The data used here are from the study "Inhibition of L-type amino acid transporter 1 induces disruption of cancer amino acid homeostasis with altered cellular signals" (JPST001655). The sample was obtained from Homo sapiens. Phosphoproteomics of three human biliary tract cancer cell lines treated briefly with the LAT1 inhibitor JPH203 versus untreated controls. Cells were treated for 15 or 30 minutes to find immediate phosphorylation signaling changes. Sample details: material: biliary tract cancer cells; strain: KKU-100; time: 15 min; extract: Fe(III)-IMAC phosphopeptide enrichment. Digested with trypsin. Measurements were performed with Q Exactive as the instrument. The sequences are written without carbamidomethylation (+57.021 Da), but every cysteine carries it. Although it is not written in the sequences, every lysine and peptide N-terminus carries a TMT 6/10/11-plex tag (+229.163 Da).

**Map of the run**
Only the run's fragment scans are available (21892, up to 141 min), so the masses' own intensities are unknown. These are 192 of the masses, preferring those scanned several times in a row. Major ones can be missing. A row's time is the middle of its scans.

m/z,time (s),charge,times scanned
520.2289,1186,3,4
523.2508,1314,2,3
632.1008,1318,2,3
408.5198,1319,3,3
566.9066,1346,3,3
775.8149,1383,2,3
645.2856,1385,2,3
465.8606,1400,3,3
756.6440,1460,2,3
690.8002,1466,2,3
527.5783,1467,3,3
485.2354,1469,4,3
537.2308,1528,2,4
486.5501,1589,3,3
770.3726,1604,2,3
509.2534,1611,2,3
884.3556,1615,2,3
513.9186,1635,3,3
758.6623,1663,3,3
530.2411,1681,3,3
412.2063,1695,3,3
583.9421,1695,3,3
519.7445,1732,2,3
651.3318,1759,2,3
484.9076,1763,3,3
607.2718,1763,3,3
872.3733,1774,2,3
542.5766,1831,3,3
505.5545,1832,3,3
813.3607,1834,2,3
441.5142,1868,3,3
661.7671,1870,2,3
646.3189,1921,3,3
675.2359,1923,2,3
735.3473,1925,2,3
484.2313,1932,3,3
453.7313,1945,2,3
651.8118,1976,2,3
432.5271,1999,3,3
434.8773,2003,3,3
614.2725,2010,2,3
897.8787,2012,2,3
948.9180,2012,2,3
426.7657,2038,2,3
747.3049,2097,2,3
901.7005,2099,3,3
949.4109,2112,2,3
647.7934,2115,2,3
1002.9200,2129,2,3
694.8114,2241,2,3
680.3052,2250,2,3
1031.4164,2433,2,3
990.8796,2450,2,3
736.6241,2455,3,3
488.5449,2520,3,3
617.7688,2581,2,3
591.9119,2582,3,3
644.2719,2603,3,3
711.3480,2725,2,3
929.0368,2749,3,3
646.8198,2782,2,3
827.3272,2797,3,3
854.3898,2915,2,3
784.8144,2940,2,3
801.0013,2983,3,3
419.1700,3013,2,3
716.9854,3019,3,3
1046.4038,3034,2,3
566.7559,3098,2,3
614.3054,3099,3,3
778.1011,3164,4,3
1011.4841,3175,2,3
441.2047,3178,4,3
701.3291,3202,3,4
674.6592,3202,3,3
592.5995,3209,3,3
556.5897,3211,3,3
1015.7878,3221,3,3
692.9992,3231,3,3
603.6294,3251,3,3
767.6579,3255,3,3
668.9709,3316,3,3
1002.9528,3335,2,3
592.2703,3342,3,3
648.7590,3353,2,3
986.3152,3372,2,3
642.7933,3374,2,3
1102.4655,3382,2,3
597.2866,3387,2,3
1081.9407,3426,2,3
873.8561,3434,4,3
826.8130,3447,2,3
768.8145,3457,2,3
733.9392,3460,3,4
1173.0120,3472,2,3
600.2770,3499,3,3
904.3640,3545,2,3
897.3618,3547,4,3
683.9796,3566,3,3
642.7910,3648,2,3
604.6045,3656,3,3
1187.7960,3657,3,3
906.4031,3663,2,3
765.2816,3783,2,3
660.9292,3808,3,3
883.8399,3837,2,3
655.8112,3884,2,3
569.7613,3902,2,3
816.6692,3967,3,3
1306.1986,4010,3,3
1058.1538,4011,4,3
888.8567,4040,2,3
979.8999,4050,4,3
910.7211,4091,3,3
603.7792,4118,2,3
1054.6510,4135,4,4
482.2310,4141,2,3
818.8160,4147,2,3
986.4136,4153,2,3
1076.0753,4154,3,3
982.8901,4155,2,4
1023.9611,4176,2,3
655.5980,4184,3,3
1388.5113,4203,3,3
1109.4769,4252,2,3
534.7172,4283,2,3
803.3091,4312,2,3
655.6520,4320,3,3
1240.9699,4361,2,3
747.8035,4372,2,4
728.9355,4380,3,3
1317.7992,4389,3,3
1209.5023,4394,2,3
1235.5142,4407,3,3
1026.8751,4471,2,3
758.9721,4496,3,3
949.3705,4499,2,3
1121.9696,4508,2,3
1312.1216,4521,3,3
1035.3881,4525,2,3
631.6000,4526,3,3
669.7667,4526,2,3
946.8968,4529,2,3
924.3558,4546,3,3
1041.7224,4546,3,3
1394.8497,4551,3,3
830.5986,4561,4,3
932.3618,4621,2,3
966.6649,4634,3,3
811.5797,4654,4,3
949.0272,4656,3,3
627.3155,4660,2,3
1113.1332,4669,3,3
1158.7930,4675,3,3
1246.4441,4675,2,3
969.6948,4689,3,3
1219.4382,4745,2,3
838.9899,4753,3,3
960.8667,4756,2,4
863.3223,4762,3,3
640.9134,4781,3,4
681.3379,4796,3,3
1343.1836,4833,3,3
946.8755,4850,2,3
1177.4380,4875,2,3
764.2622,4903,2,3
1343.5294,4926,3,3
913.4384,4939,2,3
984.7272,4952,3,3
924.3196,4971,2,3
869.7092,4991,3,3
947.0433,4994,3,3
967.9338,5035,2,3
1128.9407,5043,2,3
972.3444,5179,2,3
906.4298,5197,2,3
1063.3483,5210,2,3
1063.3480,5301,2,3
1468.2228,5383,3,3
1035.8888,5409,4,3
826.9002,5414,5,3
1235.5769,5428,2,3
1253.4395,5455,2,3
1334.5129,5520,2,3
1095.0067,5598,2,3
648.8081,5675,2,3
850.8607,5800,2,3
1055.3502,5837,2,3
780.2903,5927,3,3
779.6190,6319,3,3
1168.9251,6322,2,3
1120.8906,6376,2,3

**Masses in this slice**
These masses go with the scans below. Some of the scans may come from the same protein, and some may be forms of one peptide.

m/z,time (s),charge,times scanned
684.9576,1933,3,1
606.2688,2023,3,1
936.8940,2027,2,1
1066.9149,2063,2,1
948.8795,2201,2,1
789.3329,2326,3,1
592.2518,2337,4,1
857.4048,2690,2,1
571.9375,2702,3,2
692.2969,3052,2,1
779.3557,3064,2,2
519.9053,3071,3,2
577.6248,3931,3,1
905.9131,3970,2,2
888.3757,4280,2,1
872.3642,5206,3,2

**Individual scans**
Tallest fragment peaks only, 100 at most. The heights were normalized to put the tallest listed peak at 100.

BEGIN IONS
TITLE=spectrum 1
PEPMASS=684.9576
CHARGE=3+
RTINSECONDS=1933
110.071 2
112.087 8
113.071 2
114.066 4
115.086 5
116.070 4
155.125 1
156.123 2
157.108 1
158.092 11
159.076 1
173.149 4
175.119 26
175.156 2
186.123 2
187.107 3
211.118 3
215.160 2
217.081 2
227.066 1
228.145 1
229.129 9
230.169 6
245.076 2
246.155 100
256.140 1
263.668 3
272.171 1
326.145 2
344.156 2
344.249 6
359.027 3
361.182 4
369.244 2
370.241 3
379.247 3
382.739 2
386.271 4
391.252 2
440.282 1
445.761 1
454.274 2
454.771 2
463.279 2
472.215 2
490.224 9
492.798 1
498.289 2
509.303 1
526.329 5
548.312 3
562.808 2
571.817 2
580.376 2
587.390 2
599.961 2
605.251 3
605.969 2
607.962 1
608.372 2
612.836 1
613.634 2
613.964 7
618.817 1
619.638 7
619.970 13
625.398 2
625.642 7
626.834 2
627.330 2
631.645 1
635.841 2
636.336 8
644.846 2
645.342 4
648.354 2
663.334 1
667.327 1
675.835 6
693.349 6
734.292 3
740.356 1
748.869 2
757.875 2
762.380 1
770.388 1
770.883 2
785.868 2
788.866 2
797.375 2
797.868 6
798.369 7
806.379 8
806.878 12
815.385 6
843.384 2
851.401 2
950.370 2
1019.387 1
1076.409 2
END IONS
Ranking:
1. RAS(ph)VRGS(ph)SEEDEDAR, 0.50
2. RAS(ph)VRGSS(ph)EEDEDAR, 0.45
Peak assignments for the first candidate: imm. R-NH3 112.087, y1-H2O 157.108, y1-NH3 158.092, y1 175.119, internal SE 217.081, internal ED-H2O 227.066, y2-H2O 228.145, y2-NH3 229.129, cleaved tag 230.169, internal ED 245.076, y2 246.155, b3-H3PO4 2+ 263.668, y3-NH3 344.156, y3 361.182, b1 386.271, b5-H3PO4 2+ 391.252, b2-NH3 440.282, y4-H2O 472.215, y4 490.224, b3-H3PO4 526.329, y5 605.251, b4-H3PO4 625.398, y6 734.292, y8 950.370, y9-H3PO4 1019.387, y10-H3PO4 1076.409

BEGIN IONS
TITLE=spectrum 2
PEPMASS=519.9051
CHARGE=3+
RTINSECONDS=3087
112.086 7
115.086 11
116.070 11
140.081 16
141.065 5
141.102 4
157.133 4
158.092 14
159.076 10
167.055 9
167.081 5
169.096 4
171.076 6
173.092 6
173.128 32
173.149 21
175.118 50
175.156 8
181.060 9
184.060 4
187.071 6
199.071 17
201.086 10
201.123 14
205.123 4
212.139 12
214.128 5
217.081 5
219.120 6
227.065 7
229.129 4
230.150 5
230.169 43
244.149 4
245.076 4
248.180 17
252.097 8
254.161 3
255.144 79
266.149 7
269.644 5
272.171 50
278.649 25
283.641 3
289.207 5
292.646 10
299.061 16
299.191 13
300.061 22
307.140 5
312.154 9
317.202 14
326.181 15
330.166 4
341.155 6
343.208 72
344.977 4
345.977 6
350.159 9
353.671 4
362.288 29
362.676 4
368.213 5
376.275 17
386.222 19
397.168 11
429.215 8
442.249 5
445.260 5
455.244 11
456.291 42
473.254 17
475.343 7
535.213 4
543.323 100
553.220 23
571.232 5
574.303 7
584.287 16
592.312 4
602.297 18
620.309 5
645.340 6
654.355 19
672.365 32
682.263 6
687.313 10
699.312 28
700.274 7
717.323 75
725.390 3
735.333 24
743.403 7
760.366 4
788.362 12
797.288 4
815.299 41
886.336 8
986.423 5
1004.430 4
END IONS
Ranking:
1. SS(ph)SEDAESLAPR, 0.60
2. S(ph)SSEDAESLAPR, 0.35
Peak assignments for the first candidate: imm. R-NH3 112.086, internal AP-CO 141.102, y1-NH3 158.092, internal DA-CO 159.076, internal AP 169.096, internal AE-CO 173.092, internal SL-CO 173.128, y1 175.118, internal DA 187.071, internal SE-H2O 199.071, internal AE 201.086, internal SL 201.123, internal SE 217.081, internal ED-H2O 227.065, cleaved tag 230.169, internal ED 245.076, y2-H2O 254.161, y2-NH3 255.144, y2 272.171, a1 289.207, internal ESL-H2O 312.154, b1 317.202, y3-NH3 326.181, internal ESL 330.166, y3 343.208, b2-H3PO4 386.222, y4 456.291, b3-H3PO4 473.254, y5 543.323, b3-H2O 553.220, b3 571.232, b4-H3PO4 602.297, y6-H2O 654.355, y6 672.365, b4-H2O 682.263, b4 700.274, b5-H3PO4 717.323, y7-H2O 725.390, y7 743.403, b6-H3PO4 788.362, b5-H2O 797.288, b5 815.299, b6 886.336, b8-H3PO4 1004.430

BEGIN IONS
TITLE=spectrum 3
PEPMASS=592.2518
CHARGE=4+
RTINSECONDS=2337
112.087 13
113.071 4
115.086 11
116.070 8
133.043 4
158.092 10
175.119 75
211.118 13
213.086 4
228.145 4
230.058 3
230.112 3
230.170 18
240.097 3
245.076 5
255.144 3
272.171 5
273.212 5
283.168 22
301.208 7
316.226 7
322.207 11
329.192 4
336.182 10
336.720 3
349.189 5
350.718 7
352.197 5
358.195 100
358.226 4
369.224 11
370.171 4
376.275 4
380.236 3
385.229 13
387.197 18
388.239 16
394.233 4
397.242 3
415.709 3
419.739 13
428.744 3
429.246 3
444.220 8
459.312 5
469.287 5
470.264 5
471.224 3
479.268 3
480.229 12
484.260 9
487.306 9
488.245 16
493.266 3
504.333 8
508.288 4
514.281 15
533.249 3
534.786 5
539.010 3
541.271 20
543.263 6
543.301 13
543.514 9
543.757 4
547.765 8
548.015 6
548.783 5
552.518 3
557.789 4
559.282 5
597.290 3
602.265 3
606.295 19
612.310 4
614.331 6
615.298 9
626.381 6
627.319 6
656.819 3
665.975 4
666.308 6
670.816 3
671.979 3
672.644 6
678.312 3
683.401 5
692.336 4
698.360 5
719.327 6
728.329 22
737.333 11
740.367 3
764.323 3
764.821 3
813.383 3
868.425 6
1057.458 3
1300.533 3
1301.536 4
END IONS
Ranking:
1. ASVRGS(ph)S(ph)EEDEDARTPDR, 0.99
Peak assignments: imm. R-NH3 112.087, y1-NH3 158.092, y1 175.119, internal PD 213.086, internal AR 228.145, cleaved tag 230.170, internal ED 245.076, a1 273.212, b1 301.208, b4 2+ 322.207, internal ART 329.192, y6-H2O 2+ 349.189, b5 2+ 350.718, y6 2+ 358.195, y3-NH3 370.171, b6-H3PO4 2+ 385.229, y3 387.197, b2 388.239, y7 2+ 415.709, internal DART 444.220, a3 459.312, y4-NH3 471.224, y8 2+ 480.229, b3 487.306, y4 488.245, b8-H3PO4 2+ 533.249, y10 2+ 602.265, b4-NH3 626.381, y5-NH3 627.319, b5-NH3 683.401, y6-NH3 698.360, y7-NH3 813.383, y9-NH3 1057.458

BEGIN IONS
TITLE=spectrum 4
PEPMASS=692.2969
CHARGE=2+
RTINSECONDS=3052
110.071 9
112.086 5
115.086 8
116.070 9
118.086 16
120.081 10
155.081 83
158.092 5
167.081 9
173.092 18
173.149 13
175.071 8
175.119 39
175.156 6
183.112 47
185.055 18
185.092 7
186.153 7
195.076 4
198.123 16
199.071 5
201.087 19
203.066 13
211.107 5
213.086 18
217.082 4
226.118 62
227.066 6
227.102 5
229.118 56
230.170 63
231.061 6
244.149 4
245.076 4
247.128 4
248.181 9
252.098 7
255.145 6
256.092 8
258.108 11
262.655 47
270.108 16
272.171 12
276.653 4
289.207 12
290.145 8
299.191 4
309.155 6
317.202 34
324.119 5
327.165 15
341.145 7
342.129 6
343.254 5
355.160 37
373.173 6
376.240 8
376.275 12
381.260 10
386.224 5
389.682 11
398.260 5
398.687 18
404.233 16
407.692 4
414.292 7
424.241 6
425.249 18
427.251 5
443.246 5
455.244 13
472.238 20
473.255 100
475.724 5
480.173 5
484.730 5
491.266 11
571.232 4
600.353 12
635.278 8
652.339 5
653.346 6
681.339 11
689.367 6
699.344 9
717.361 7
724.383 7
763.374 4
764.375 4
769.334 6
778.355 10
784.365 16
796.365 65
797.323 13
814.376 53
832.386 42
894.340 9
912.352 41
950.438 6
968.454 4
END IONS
Ranking:
1. SSS(ph)PEDPGAEV, 0.98
Peak assignments: y1 118.086, internal PGA 226.118, y2-H2O 229.118, cleaved tag 230.170, y2 247.128, internal GAE 258.108, internal DPG 270.108, a1 289.207, b1 317.202, internal PED-H2O 324.119, internal DPGA 341.145, internal PED 342.129, internal PGAE 355.160, a2 376.240, b2-H2O 386.224, b2 404.233, y5 472.238, b3-H3PO4 473.255, b3 571.232, b5-H3PO4 699.344, a5 769.334, b5 797.323, b6-H3PO4 814.376, b6-H2O 894.340, b6 912.352, b8-H3PO4 968.454

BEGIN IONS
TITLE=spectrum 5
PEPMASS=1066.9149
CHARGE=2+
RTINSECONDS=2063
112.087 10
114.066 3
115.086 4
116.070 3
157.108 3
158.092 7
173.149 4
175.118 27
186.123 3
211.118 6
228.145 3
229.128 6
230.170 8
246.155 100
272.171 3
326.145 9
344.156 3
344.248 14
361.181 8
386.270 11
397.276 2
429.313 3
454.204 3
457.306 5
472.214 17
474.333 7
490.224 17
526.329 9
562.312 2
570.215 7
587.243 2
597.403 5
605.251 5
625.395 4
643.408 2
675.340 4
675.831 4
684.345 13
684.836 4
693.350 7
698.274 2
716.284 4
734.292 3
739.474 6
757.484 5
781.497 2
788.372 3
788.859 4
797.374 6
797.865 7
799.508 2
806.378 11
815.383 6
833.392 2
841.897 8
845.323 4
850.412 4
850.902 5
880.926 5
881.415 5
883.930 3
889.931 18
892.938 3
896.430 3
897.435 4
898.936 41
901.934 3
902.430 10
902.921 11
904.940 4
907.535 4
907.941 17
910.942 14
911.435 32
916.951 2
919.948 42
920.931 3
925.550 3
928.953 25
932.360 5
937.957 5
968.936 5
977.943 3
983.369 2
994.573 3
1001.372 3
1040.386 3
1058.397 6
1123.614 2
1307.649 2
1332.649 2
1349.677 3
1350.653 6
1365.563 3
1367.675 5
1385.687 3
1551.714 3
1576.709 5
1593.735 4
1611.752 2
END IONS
Ranking:
1. RAS(ph)VRGS(ph)S(ph)EEDEDAR, 0.55
Peak assignments: imm. R-NH3 112.087, y1-H2O 157.108, y1-NH3 158.092, y1 175.118, y2-H2O 228.145, y2-NH3 229.128, cleaved tag 230.170, y2 246.155, y3-NH3 344.156, y3 361.181, b1 386.270, a2 429.313, b2 457.306, y4-H2O 472.214, y4 490.224, b3-H3PO4 526.329, y5-H2O 587.243, y5 605.251, b4-H3PO4 625.395, y6-H2O 716.284, y6 734.292, b5-H3PO4 781.497, y7-H2O 845.323, y8-H3PO4 932.360, prec-NH3 2+ 1058.397

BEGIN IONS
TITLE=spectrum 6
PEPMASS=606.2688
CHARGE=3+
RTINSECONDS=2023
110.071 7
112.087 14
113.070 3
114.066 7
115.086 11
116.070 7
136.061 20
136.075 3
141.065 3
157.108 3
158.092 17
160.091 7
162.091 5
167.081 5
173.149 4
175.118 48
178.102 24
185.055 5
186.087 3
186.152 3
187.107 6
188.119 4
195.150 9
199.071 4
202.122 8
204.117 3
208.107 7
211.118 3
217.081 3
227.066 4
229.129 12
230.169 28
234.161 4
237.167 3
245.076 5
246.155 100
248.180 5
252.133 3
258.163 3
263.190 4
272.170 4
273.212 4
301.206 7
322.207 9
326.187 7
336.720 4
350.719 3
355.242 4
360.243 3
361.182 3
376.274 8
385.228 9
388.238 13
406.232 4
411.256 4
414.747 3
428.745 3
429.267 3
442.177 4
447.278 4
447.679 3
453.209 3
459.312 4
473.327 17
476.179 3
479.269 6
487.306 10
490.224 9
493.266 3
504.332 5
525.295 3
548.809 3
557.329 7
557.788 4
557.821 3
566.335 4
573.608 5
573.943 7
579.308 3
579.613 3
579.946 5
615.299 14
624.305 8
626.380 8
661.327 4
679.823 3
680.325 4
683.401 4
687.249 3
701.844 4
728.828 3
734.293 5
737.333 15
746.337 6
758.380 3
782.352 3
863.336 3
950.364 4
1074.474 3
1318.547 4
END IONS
Compared with scan 3, this peptide measures about 549.19 Da lighter. Shared peaks include scan 3's b1, b2, b3, b4 2+, b5 2+ and y1.
Ranking:
1. ASVRGS(ph)SEEDEDAR, 0.98
Peak assignments: imm. R-NH3 112.087, y1-H2O 157.108, y1-NH3 158.092, y1 175.118, internal SV 187.107, internal SE-H2O 199.071, internal SE 217.081, internal ED-H2O 227.066, y2-NH3 229.129, cleaved tag 230.169, internal ED 245.076, y2 246.155, a1 273.212, b1 301.206, b4 2+ 322.207, b5 2+ 350.719, a2 360.243, y3 361.182, b6-H3PO4 2+ 385.228, b2 388.238, b7-H3PO4 2+ 428.745, a3 459.312, b3 487.306, y4 490.224, b8-H3PO4 2+ 493.266, b9-H3PO4 2+ 557.788, prec-H3PO4 3+ 573.608, prec-H3PO4 3+ 13C 573.943, b10-H3PO4 2+ 615.299, b4-NH3 626.380, b11-H3PO4 2+ 679.823, b11-H3PO4 2+ 13C 680.325, b5-NH3 683.401, y6 734.293, b12-H3PO4 2+ 737.333, y7 863.336, y8 950.364

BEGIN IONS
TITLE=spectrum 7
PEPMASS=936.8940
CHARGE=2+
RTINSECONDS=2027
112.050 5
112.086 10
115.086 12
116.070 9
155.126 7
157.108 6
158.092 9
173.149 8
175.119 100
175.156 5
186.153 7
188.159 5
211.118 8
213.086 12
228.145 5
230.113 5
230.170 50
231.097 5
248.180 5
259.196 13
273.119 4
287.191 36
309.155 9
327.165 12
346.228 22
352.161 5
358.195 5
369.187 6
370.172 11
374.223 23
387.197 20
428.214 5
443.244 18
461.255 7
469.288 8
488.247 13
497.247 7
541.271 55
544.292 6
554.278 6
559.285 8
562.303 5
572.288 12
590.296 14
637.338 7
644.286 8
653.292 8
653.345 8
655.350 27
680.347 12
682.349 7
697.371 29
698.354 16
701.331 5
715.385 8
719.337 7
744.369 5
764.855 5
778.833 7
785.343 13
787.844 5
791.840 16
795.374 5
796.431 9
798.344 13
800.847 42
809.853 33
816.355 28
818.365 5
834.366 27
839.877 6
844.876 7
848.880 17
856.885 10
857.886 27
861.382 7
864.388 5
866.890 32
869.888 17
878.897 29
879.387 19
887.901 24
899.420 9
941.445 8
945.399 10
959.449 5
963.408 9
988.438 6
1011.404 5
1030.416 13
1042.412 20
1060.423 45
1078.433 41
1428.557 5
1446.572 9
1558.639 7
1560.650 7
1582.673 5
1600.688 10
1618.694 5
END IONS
Ranking:
1. GSSEEDEDART(ph)PDR, 0.99
Peak assignments: imm. R-NH3 112.086, y1-H2O 157.108, y1-NH3 158.092, y1 175.119, internal PD 213.086, internal AR 228.145, cleaved tag 230.170, a1 259.196, y2-NH3 273.119, b1 287.191, a2 346.228, y3-H2O 369.187, y3-NH3 370.172, b2 374.223, y3 387.197, b3-H2O 443.244, b3 461.255, a4 562.303, b4-H2O 572.288, b4 590.296, b10-H2O 2+ 644.286, b10 2+ 653.292, y6-H3PO4 697.371, b5-H2O 701.331, b5 719.337, b13-H3PO4 2+ 800.847, b6-H2O 816.355, b6 834.366, prec-H3PO4 2+ 887.901, y8-H3PO4 941.445, b7-H2O 945.399, b7 963.408, b8-H2O 1060.423, b8 1078.433, b13-H3PO4 1600.688

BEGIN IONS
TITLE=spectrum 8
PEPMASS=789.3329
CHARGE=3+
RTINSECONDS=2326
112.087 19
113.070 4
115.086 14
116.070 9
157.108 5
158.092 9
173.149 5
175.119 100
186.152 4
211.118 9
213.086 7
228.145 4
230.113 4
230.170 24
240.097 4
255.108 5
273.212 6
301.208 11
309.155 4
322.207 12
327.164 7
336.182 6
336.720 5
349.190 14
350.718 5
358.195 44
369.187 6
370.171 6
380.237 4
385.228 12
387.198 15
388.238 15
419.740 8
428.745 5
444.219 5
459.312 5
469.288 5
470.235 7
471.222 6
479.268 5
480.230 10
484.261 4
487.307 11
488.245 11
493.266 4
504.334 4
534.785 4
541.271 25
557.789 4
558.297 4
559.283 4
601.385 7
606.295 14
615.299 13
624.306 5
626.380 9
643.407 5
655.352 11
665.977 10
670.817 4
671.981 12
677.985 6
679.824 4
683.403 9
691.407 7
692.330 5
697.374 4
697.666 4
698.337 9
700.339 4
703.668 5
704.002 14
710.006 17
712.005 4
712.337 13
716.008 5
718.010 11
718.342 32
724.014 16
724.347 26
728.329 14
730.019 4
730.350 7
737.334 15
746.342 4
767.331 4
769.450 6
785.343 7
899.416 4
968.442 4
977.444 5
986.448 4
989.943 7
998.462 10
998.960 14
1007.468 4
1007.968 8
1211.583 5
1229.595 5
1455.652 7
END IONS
Same neutral mass as scan 3, in a different charge state and at about the same time. A modification may sit on another residue here, which would move the fragments between the two sites. Shared peaks include that scan's b1, b2, b3, b4 2+, b5 2+, y1 and y3.
Ranking:
1. ASVRGS(ph)SEEDEDART(ph)PDR, 0.85
2. ASVRGSS(ph)EEDEDART(ph)PDR, 0.15
Peak assignments for the first candidate: imm. R-NH3 112.087, y1-H2O 157.108, y1-NH3 158.092, y1 175.119, cleaved tag 230.170, a1 273.212, b1 301.208, b4 2+ 322.207, y6-H3PO4 2+ 349.190, b5 2+ 350.718, y3-H2O 369.187, y3-NH3 370.171, b6-H3PO4 2+ 385.228, y3 387.198, b2 388.238, b7-H3PO4 2+ 428.745, a3 459.312, y4-H3PO4 470.235, y8-H3PO4 2+ 471.222, b3 487.307, b8-H3PO4 2+ 493.266, b9-H3PO4 2+ 557.789, b10-H3PO4 2+ 615.299, b4-NH3 626.380, b4 643.407, b11-H3PO4 2+ 679.824, b5-NH3 683.403, y6-H3PO4 697.374, b12-H3PO4 2+ 737.334, b6-H3PO4 769.450, b16-H3PO4 2+ 989.943, b10-H3PO4 1229.595

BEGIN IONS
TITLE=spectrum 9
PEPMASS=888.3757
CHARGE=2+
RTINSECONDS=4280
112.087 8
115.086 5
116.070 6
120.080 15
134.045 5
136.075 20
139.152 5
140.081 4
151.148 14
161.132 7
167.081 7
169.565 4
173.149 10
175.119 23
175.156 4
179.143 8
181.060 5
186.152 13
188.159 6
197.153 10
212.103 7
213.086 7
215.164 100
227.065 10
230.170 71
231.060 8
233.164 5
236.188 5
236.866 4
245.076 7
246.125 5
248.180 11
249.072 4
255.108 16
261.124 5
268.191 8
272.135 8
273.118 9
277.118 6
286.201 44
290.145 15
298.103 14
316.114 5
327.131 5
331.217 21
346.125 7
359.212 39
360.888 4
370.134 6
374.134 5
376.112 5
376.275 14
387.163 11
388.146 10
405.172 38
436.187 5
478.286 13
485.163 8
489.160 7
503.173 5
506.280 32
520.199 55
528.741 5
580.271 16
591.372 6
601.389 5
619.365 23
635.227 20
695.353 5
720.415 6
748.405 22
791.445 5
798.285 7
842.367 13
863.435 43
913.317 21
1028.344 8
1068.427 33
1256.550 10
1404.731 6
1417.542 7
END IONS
Ranking:
1. EFLEDYDDDRDD, 0.99
Peak assignments: imm. R-NH3 112.087, imm. F 120.080, y1 134.045, imm. Y 136.075, cleaved tag 230.170, y2-H2O 231.060, y2 249.072, a1 331.217, b1 359.212, y3-H2O 387.163, y3-NH3 388.146, y3 405.172, a2 478.286, y4-NH3 503.173, b2 506.280, y4 520.199, a3 591.372, b3 619.365, y5 635.227, a4 720.415, b4 748.405, b5 863.435, y7 913.317, y8 1028.344, b8 1256.550, y11 1417.542

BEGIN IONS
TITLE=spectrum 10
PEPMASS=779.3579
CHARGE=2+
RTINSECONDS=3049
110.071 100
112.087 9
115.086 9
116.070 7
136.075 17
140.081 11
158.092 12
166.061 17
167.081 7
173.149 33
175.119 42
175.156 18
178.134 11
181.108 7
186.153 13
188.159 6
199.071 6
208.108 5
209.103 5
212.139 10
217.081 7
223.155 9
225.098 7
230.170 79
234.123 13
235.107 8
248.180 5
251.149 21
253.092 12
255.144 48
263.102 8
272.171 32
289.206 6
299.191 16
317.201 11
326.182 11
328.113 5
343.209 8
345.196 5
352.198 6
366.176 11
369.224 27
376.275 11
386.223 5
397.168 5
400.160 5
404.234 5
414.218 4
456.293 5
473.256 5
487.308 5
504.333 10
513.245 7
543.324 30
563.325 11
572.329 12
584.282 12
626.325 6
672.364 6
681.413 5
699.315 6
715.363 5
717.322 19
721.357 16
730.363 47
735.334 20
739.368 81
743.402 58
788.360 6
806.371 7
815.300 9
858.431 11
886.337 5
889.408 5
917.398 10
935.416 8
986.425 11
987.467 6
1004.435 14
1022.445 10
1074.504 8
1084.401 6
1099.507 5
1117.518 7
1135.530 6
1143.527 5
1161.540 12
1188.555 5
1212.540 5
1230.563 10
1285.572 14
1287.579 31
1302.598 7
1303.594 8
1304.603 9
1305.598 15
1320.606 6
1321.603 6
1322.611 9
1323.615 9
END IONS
Ranking:
1. S(ph)SSEDAESLAPR, 0.60
2. SSS(ph)EDAESLAPR, 0.15
3. SS(ph)SEDAESLAPR, 0.15
Peak assignments for the first candidate: imm. R-NH3 112.087, y1-NH3 158.092, y1 175.119, cleaved tag 230.170, y2-NH3 255.144, y2 272.171, y3-NH3 326.182, y3 343.209, b2-H3PO4 386.223, b1 397.168, y4 456.293, b3-H3PO4 473.256, y5 543.324, y6 672.364, b5-H3PO4 717.322, prec-H3PO4 2+ 730.363, y7 743.402, b6-H3PO4 788.360, b5 815.300, y8 858.431, b6 886.337, b7-H3PO4 917.398, y9 987.467, b8-H3PO4 1004.435, y10 1074.504, b8-H2O 1084.401, b9-H3PO4 1117.518, y11-H2O 1143.527, y11 1161.540, b10-H3PO4 1188.555

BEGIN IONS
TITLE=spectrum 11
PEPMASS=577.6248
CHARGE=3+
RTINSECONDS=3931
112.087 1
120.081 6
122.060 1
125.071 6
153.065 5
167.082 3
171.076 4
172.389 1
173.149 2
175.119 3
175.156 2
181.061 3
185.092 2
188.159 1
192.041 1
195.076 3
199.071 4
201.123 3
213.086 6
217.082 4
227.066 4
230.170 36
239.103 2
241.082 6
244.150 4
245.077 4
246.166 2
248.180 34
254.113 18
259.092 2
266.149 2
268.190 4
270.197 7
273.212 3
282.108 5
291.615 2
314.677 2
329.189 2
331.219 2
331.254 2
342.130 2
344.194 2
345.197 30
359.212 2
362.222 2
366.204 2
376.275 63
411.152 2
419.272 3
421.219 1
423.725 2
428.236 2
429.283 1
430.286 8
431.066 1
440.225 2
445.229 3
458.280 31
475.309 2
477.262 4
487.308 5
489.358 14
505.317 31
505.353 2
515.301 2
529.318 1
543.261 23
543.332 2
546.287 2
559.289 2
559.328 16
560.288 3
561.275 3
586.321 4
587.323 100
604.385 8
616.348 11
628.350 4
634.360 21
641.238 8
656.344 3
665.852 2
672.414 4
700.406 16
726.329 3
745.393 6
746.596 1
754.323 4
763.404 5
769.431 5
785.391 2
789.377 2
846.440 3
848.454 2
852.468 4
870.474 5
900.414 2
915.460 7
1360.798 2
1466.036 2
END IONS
Ranking:
1. DIEIS(ph)TEEEK, 0.45
2. DIEIST(ph)EEEK, 0.45
Peak assignments for the first candidate: cleaved tag 230.170, internal EE-H2O 241.082, internal EE 259.092, b1 345.197, y1 376.275, y5-H2O 2+ 423.725, a2 430.286, b2 458.280, y2-H2O 487.308, y2 505.317, a3 559.328, b3 587.323, y3-H2O 616.348, y3 634.360, a4 672.414, b4 700.406, y4-H2O 745.393, y4 763.404, b5-H3PO4 769.431, y5-H2O 846.440, b6-H3PO4 870.474

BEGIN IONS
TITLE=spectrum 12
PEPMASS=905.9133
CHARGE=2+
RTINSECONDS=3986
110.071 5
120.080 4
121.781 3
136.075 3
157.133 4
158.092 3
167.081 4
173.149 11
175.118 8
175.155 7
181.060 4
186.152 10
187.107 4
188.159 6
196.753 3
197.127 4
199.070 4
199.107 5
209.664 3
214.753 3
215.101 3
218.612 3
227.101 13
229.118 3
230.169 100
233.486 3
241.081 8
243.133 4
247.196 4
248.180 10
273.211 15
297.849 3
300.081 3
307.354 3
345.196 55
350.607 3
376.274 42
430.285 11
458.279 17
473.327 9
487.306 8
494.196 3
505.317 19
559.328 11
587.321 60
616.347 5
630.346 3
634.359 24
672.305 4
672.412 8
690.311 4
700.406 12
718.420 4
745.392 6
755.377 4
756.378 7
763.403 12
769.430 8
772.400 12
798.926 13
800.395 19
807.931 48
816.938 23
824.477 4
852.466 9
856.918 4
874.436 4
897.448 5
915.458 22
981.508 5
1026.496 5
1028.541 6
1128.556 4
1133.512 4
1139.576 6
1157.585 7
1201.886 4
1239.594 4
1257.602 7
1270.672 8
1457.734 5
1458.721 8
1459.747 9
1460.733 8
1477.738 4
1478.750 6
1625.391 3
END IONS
Ranking:
1. DIEIS(ph)T(ph)EEEK, 0.99
Peak assignments: cleaved tag 230.169, b1 345.196, y1 376.274, a2 430.285, b2 458.279, y2-H2O 487.306, y2 505.317, a3 559.328, b3 587.321, y3-H2O 616.347, y3 634.359, a4 672.412, b4 700.406, y4-H2O 745.392, y4 763.403, b5-H3PO4 769.430, prec-H3PO4 2+ 856.918

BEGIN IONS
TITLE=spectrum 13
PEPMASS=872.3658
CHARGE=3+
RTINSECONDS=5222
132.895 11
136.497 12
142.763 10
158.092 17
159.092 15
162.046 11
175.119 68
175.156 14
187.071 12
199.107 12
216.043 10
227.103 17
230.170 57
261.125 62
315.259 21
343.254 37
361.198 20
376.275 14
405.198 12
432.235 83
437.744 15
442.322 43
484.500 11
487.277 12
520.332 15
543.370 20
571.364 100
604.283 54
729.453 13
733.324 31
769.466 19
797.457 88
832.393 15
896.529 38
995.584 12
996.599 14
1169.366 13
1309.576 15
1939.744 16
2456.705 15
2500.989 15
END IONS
Ranking: unassigned

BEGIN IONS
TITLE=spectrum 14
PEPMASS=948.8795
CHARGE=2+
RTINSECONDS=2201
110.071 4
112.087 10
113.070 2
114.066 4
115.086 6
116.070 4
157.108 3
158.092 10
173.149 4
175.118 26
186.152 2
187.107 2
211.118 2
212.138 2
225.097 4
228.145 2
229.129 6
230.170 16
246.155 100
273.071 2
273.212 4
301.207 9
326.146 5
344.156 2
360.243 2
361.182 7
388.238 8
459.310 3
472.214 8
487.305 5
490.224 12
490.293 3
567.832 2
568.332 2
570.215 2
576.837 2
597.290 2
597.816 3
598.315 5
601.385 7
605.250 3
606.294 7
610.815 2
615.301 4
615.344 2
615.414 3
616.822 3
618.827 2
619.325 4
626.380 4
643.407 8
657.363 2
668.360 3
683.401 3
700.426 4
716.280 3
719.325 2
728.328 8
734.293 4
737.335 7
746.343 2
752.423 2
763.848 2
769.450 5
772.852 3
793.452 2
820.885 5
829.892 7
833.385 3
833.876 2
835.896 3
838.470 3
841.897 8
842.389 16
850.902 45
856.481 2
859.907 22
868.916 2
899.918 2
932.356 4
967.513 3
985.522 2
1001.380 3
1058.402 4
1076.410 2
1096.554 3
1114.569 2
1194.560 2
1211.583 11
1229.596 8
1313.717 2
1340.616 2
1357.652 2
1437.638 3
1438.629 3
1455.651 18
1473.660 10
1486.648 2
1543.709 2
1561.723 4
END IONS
Relative to scan 6, the neutral mass is about 79.96 Da heavier. Shared peaks include scan 6's b1, b2, b3, y1, y2, y3, y4 and y6.
Ranking:
1. ASVRGS(ph)S(ph)EEDEDAR, 0.99
Peak assignments: imm. R-NH3 112.087, y1-H2O 157.108, y1-NH3 158.092, y1 175.118, y2-H2O 228.145, y2-NH3 229.129, cleaved tag 230.170, y2 246.155, a1 273.212, b1 301.207, y3-NH3 344.156, a2 360.243, y3 361.182, b2 388.238, a3 459.310, y4-H2O 472.214, b3 487.305, y4 490.224, y5 605.250, a4 615.414, b4-NH3 626.380, b4 643.407, b5-NH3 683.401, b5 700.426, y6-H2O 716.280, y6 734.293, b6-H3PO4 769.450, y8-H3PO4 932.356

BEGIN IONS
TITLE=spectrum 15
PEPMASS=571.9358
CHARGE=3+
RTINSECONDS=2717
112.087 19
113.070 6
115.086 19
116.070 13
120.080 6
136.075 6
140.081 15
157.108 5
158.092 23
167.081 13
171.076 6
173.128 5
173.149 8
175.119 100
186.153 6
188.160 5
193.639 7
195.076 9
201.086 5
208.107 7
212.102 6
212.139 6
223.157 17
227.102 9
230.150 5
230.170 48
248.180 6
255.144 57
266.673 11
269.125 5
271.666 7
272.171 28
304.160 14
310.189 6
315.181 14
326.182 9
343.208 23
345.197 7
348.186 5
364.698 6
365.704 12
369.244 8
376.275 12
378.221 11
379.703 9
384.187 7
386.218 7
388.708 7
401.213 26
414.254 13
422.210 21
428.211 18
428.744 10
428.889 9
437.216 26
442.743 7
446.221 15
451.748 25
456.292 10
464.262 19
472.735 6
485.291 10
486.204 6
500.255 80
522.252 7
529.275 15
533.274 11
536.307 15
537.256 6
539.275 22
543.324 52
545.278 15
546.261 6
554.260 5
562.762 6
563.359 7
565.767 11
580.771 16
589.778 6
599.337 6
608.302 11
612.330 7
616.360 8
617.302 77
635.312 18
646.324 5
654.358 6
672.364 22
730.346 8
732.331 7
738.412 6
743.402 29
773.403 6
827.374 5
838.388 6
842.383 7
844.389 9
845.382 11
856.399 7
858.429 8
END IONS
Ranking:
1. RSS(ph)SEDAESLAPR, 0.60
2. RS(ph)SSEDAESLAPR, 0.20
3. RSSS(ph)EDAESLAPR, 0.15
Peak assignments for the first candidate: imm. R-NH3 112.087, y1-H2O 157.108, y1-NH3 158.092, y1 175.119, b1 2+ 193.639, cleaved tag 230.170, y2-NH3 255.144, b3-H3PO4 2+ 271.666, y2 272.171, b4-H3PO4 2+ 315.181, y3-NH3 326.182, y3 343.208, b5-H3PO4 2+ 379.703, b6-H3PO4 2+ 437.216, y4 456.292, b7-H3PO4 2+ 472.735, b6 2+ 486.204, b8-H3PO4 2+ 537.256, prec-H3PO4 3+ 539.275, y5 543.324, b9-H3PO4 2+ 580.771, y6-H2O 654.358, y6 672.364, y7 743.402, y8 858.429

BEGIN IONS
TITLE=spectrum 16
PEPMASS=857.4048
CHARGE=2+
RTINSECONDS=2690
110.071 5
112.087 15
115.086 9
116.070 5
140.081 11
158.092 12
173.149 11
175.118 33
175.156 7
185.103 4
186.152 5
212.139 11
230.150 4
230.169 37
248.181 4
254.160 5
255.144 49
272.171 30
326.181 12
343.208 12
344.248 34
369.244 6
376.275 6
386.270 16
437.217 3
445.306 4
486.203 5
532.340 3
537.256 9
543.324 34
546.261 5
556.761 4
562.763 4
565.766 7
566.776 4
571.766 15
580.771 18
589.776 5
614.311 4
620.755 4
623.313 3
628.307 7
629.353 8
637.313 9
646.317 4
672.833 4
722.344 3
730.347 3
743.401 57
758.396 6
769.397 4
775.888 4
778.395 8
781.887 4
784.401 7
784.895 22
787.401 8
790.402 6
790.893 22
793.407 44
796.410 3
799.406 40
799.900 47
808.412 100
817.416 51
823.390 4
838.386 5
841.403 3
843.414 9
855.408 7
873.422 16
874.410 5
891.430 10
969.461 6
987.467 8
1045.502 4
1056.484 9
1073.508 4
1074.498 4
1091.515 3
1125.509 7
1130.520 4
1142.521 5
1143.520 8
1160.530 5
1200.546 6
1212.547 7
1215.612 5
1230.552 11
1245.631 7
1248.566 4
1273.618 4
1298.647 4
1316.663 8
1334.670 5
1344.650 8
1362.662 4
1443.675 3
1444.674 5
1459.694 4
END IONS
Ranking:
1. RSSS(ph)EDAESLAPR, 0.65
2. RSS(ph)SEDAESLAPR, 0.25
3. RS(ph)SSEDAESLAPR, 0.10
Peak assignments for the first candidate: imm. R-NH3 112.087, y1-NH3 158.092, y1 175.118, cleaved tag 230.169, y2-H2O 254.160, y2-NH3 255.144, y2 272.171, y3-NH3 326.181, y3 343.208, b1 386.270, b6-H3PO4 2+ 437.217, a2 445.306, b6 2+ 486.203, a3 532.340, b8-H3PO4 2+ 537.256, y5 543.324, b9-H3PO4 2+ 580.771, b9-H2O 2+ 620.755, b4-H3PO4 629.353, b10-H3PO4 2+ 637.313, b11-H3PO4 2+ 672.833, y7 743.401, b5-H3PO4 758.396, prec-H3PO4 2+ 808.412, y8-NH3 841.403, b6-H3PO4 873.422, y9-H2O 969.461, y9 987.467, y10-H3PO4 1056.484, b8-H3PO4 1073.508, y11-H3PO4 1143.520, b9-H3PO4 1160.530, y12-H3PO4 1230.552, b10-H3PO4 1273.618, b11-H3PO4 1344.650

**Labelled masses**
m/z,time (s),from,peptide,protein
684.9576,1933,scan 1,RAS(ph)VRGS(ph)SEEDEDAR (site uncertain),LEMD2
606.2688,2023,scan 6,ASVRGS(ph)SEEDEDAR,LEMD2
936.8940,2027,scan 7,GSSEEDEDART(ph)PDR,LEMD2
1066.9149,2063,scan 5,RAS(ph)VRGS(ph)S(ph)EEDEDAR (uncertain),"LEMD2, if the peptide is right"
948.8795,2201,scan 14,ASVRGS(ph)S(ph)EEDEDAR,LEMD2
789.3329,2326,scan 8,ASVRGS(ph)SEEDEDART(ph)PDR (site uncertain),LEMD2
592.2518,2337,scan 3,ASVRGS(ph)S(ph)EEDEDARTPDR,LEMD2
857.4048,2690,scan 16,RSSS(ph)EDAESLAPR (site uncertain),LARP7
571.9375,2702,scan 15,RSS(ph)SEDAESLAPR (site uncertain),LARP7
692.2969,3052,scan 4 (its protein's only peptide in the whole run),SSS(ph)PEDPGAEV,TSSC4 (rests on one peptide)
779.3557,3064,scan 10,S(ph)SSEDAESLAPR (site uncertain),LARP7
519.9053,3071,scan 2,SS(ph)SEDAESLAPR (site uncertain),LARP7
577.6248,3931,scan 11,DIEIS(ph)TEEEK (site uncertain),LARP7
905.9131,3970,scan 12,DIEIS(ph)T(ph)EEEK,LARP7
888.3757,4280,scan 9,EFLEDYDDDRDD,RBM25
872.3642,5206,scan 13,unlabelled,-

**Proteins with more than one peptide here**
- Scans 1, 3, 6, 7, 8 and 14: 4 peptides of LEM domain-containing protein 2 (LEMD2, Q8NC56). These scans cover residues 132-150 of its 503 residues. Scan 5 may belong here too.
- Scans 2, 10, 11, 12, 15 and 16: 3 peptides of La-related protein 7 (LARP7, Q4G0J3). These scans cover residues 297-309 and 333-342 of its 582 residues.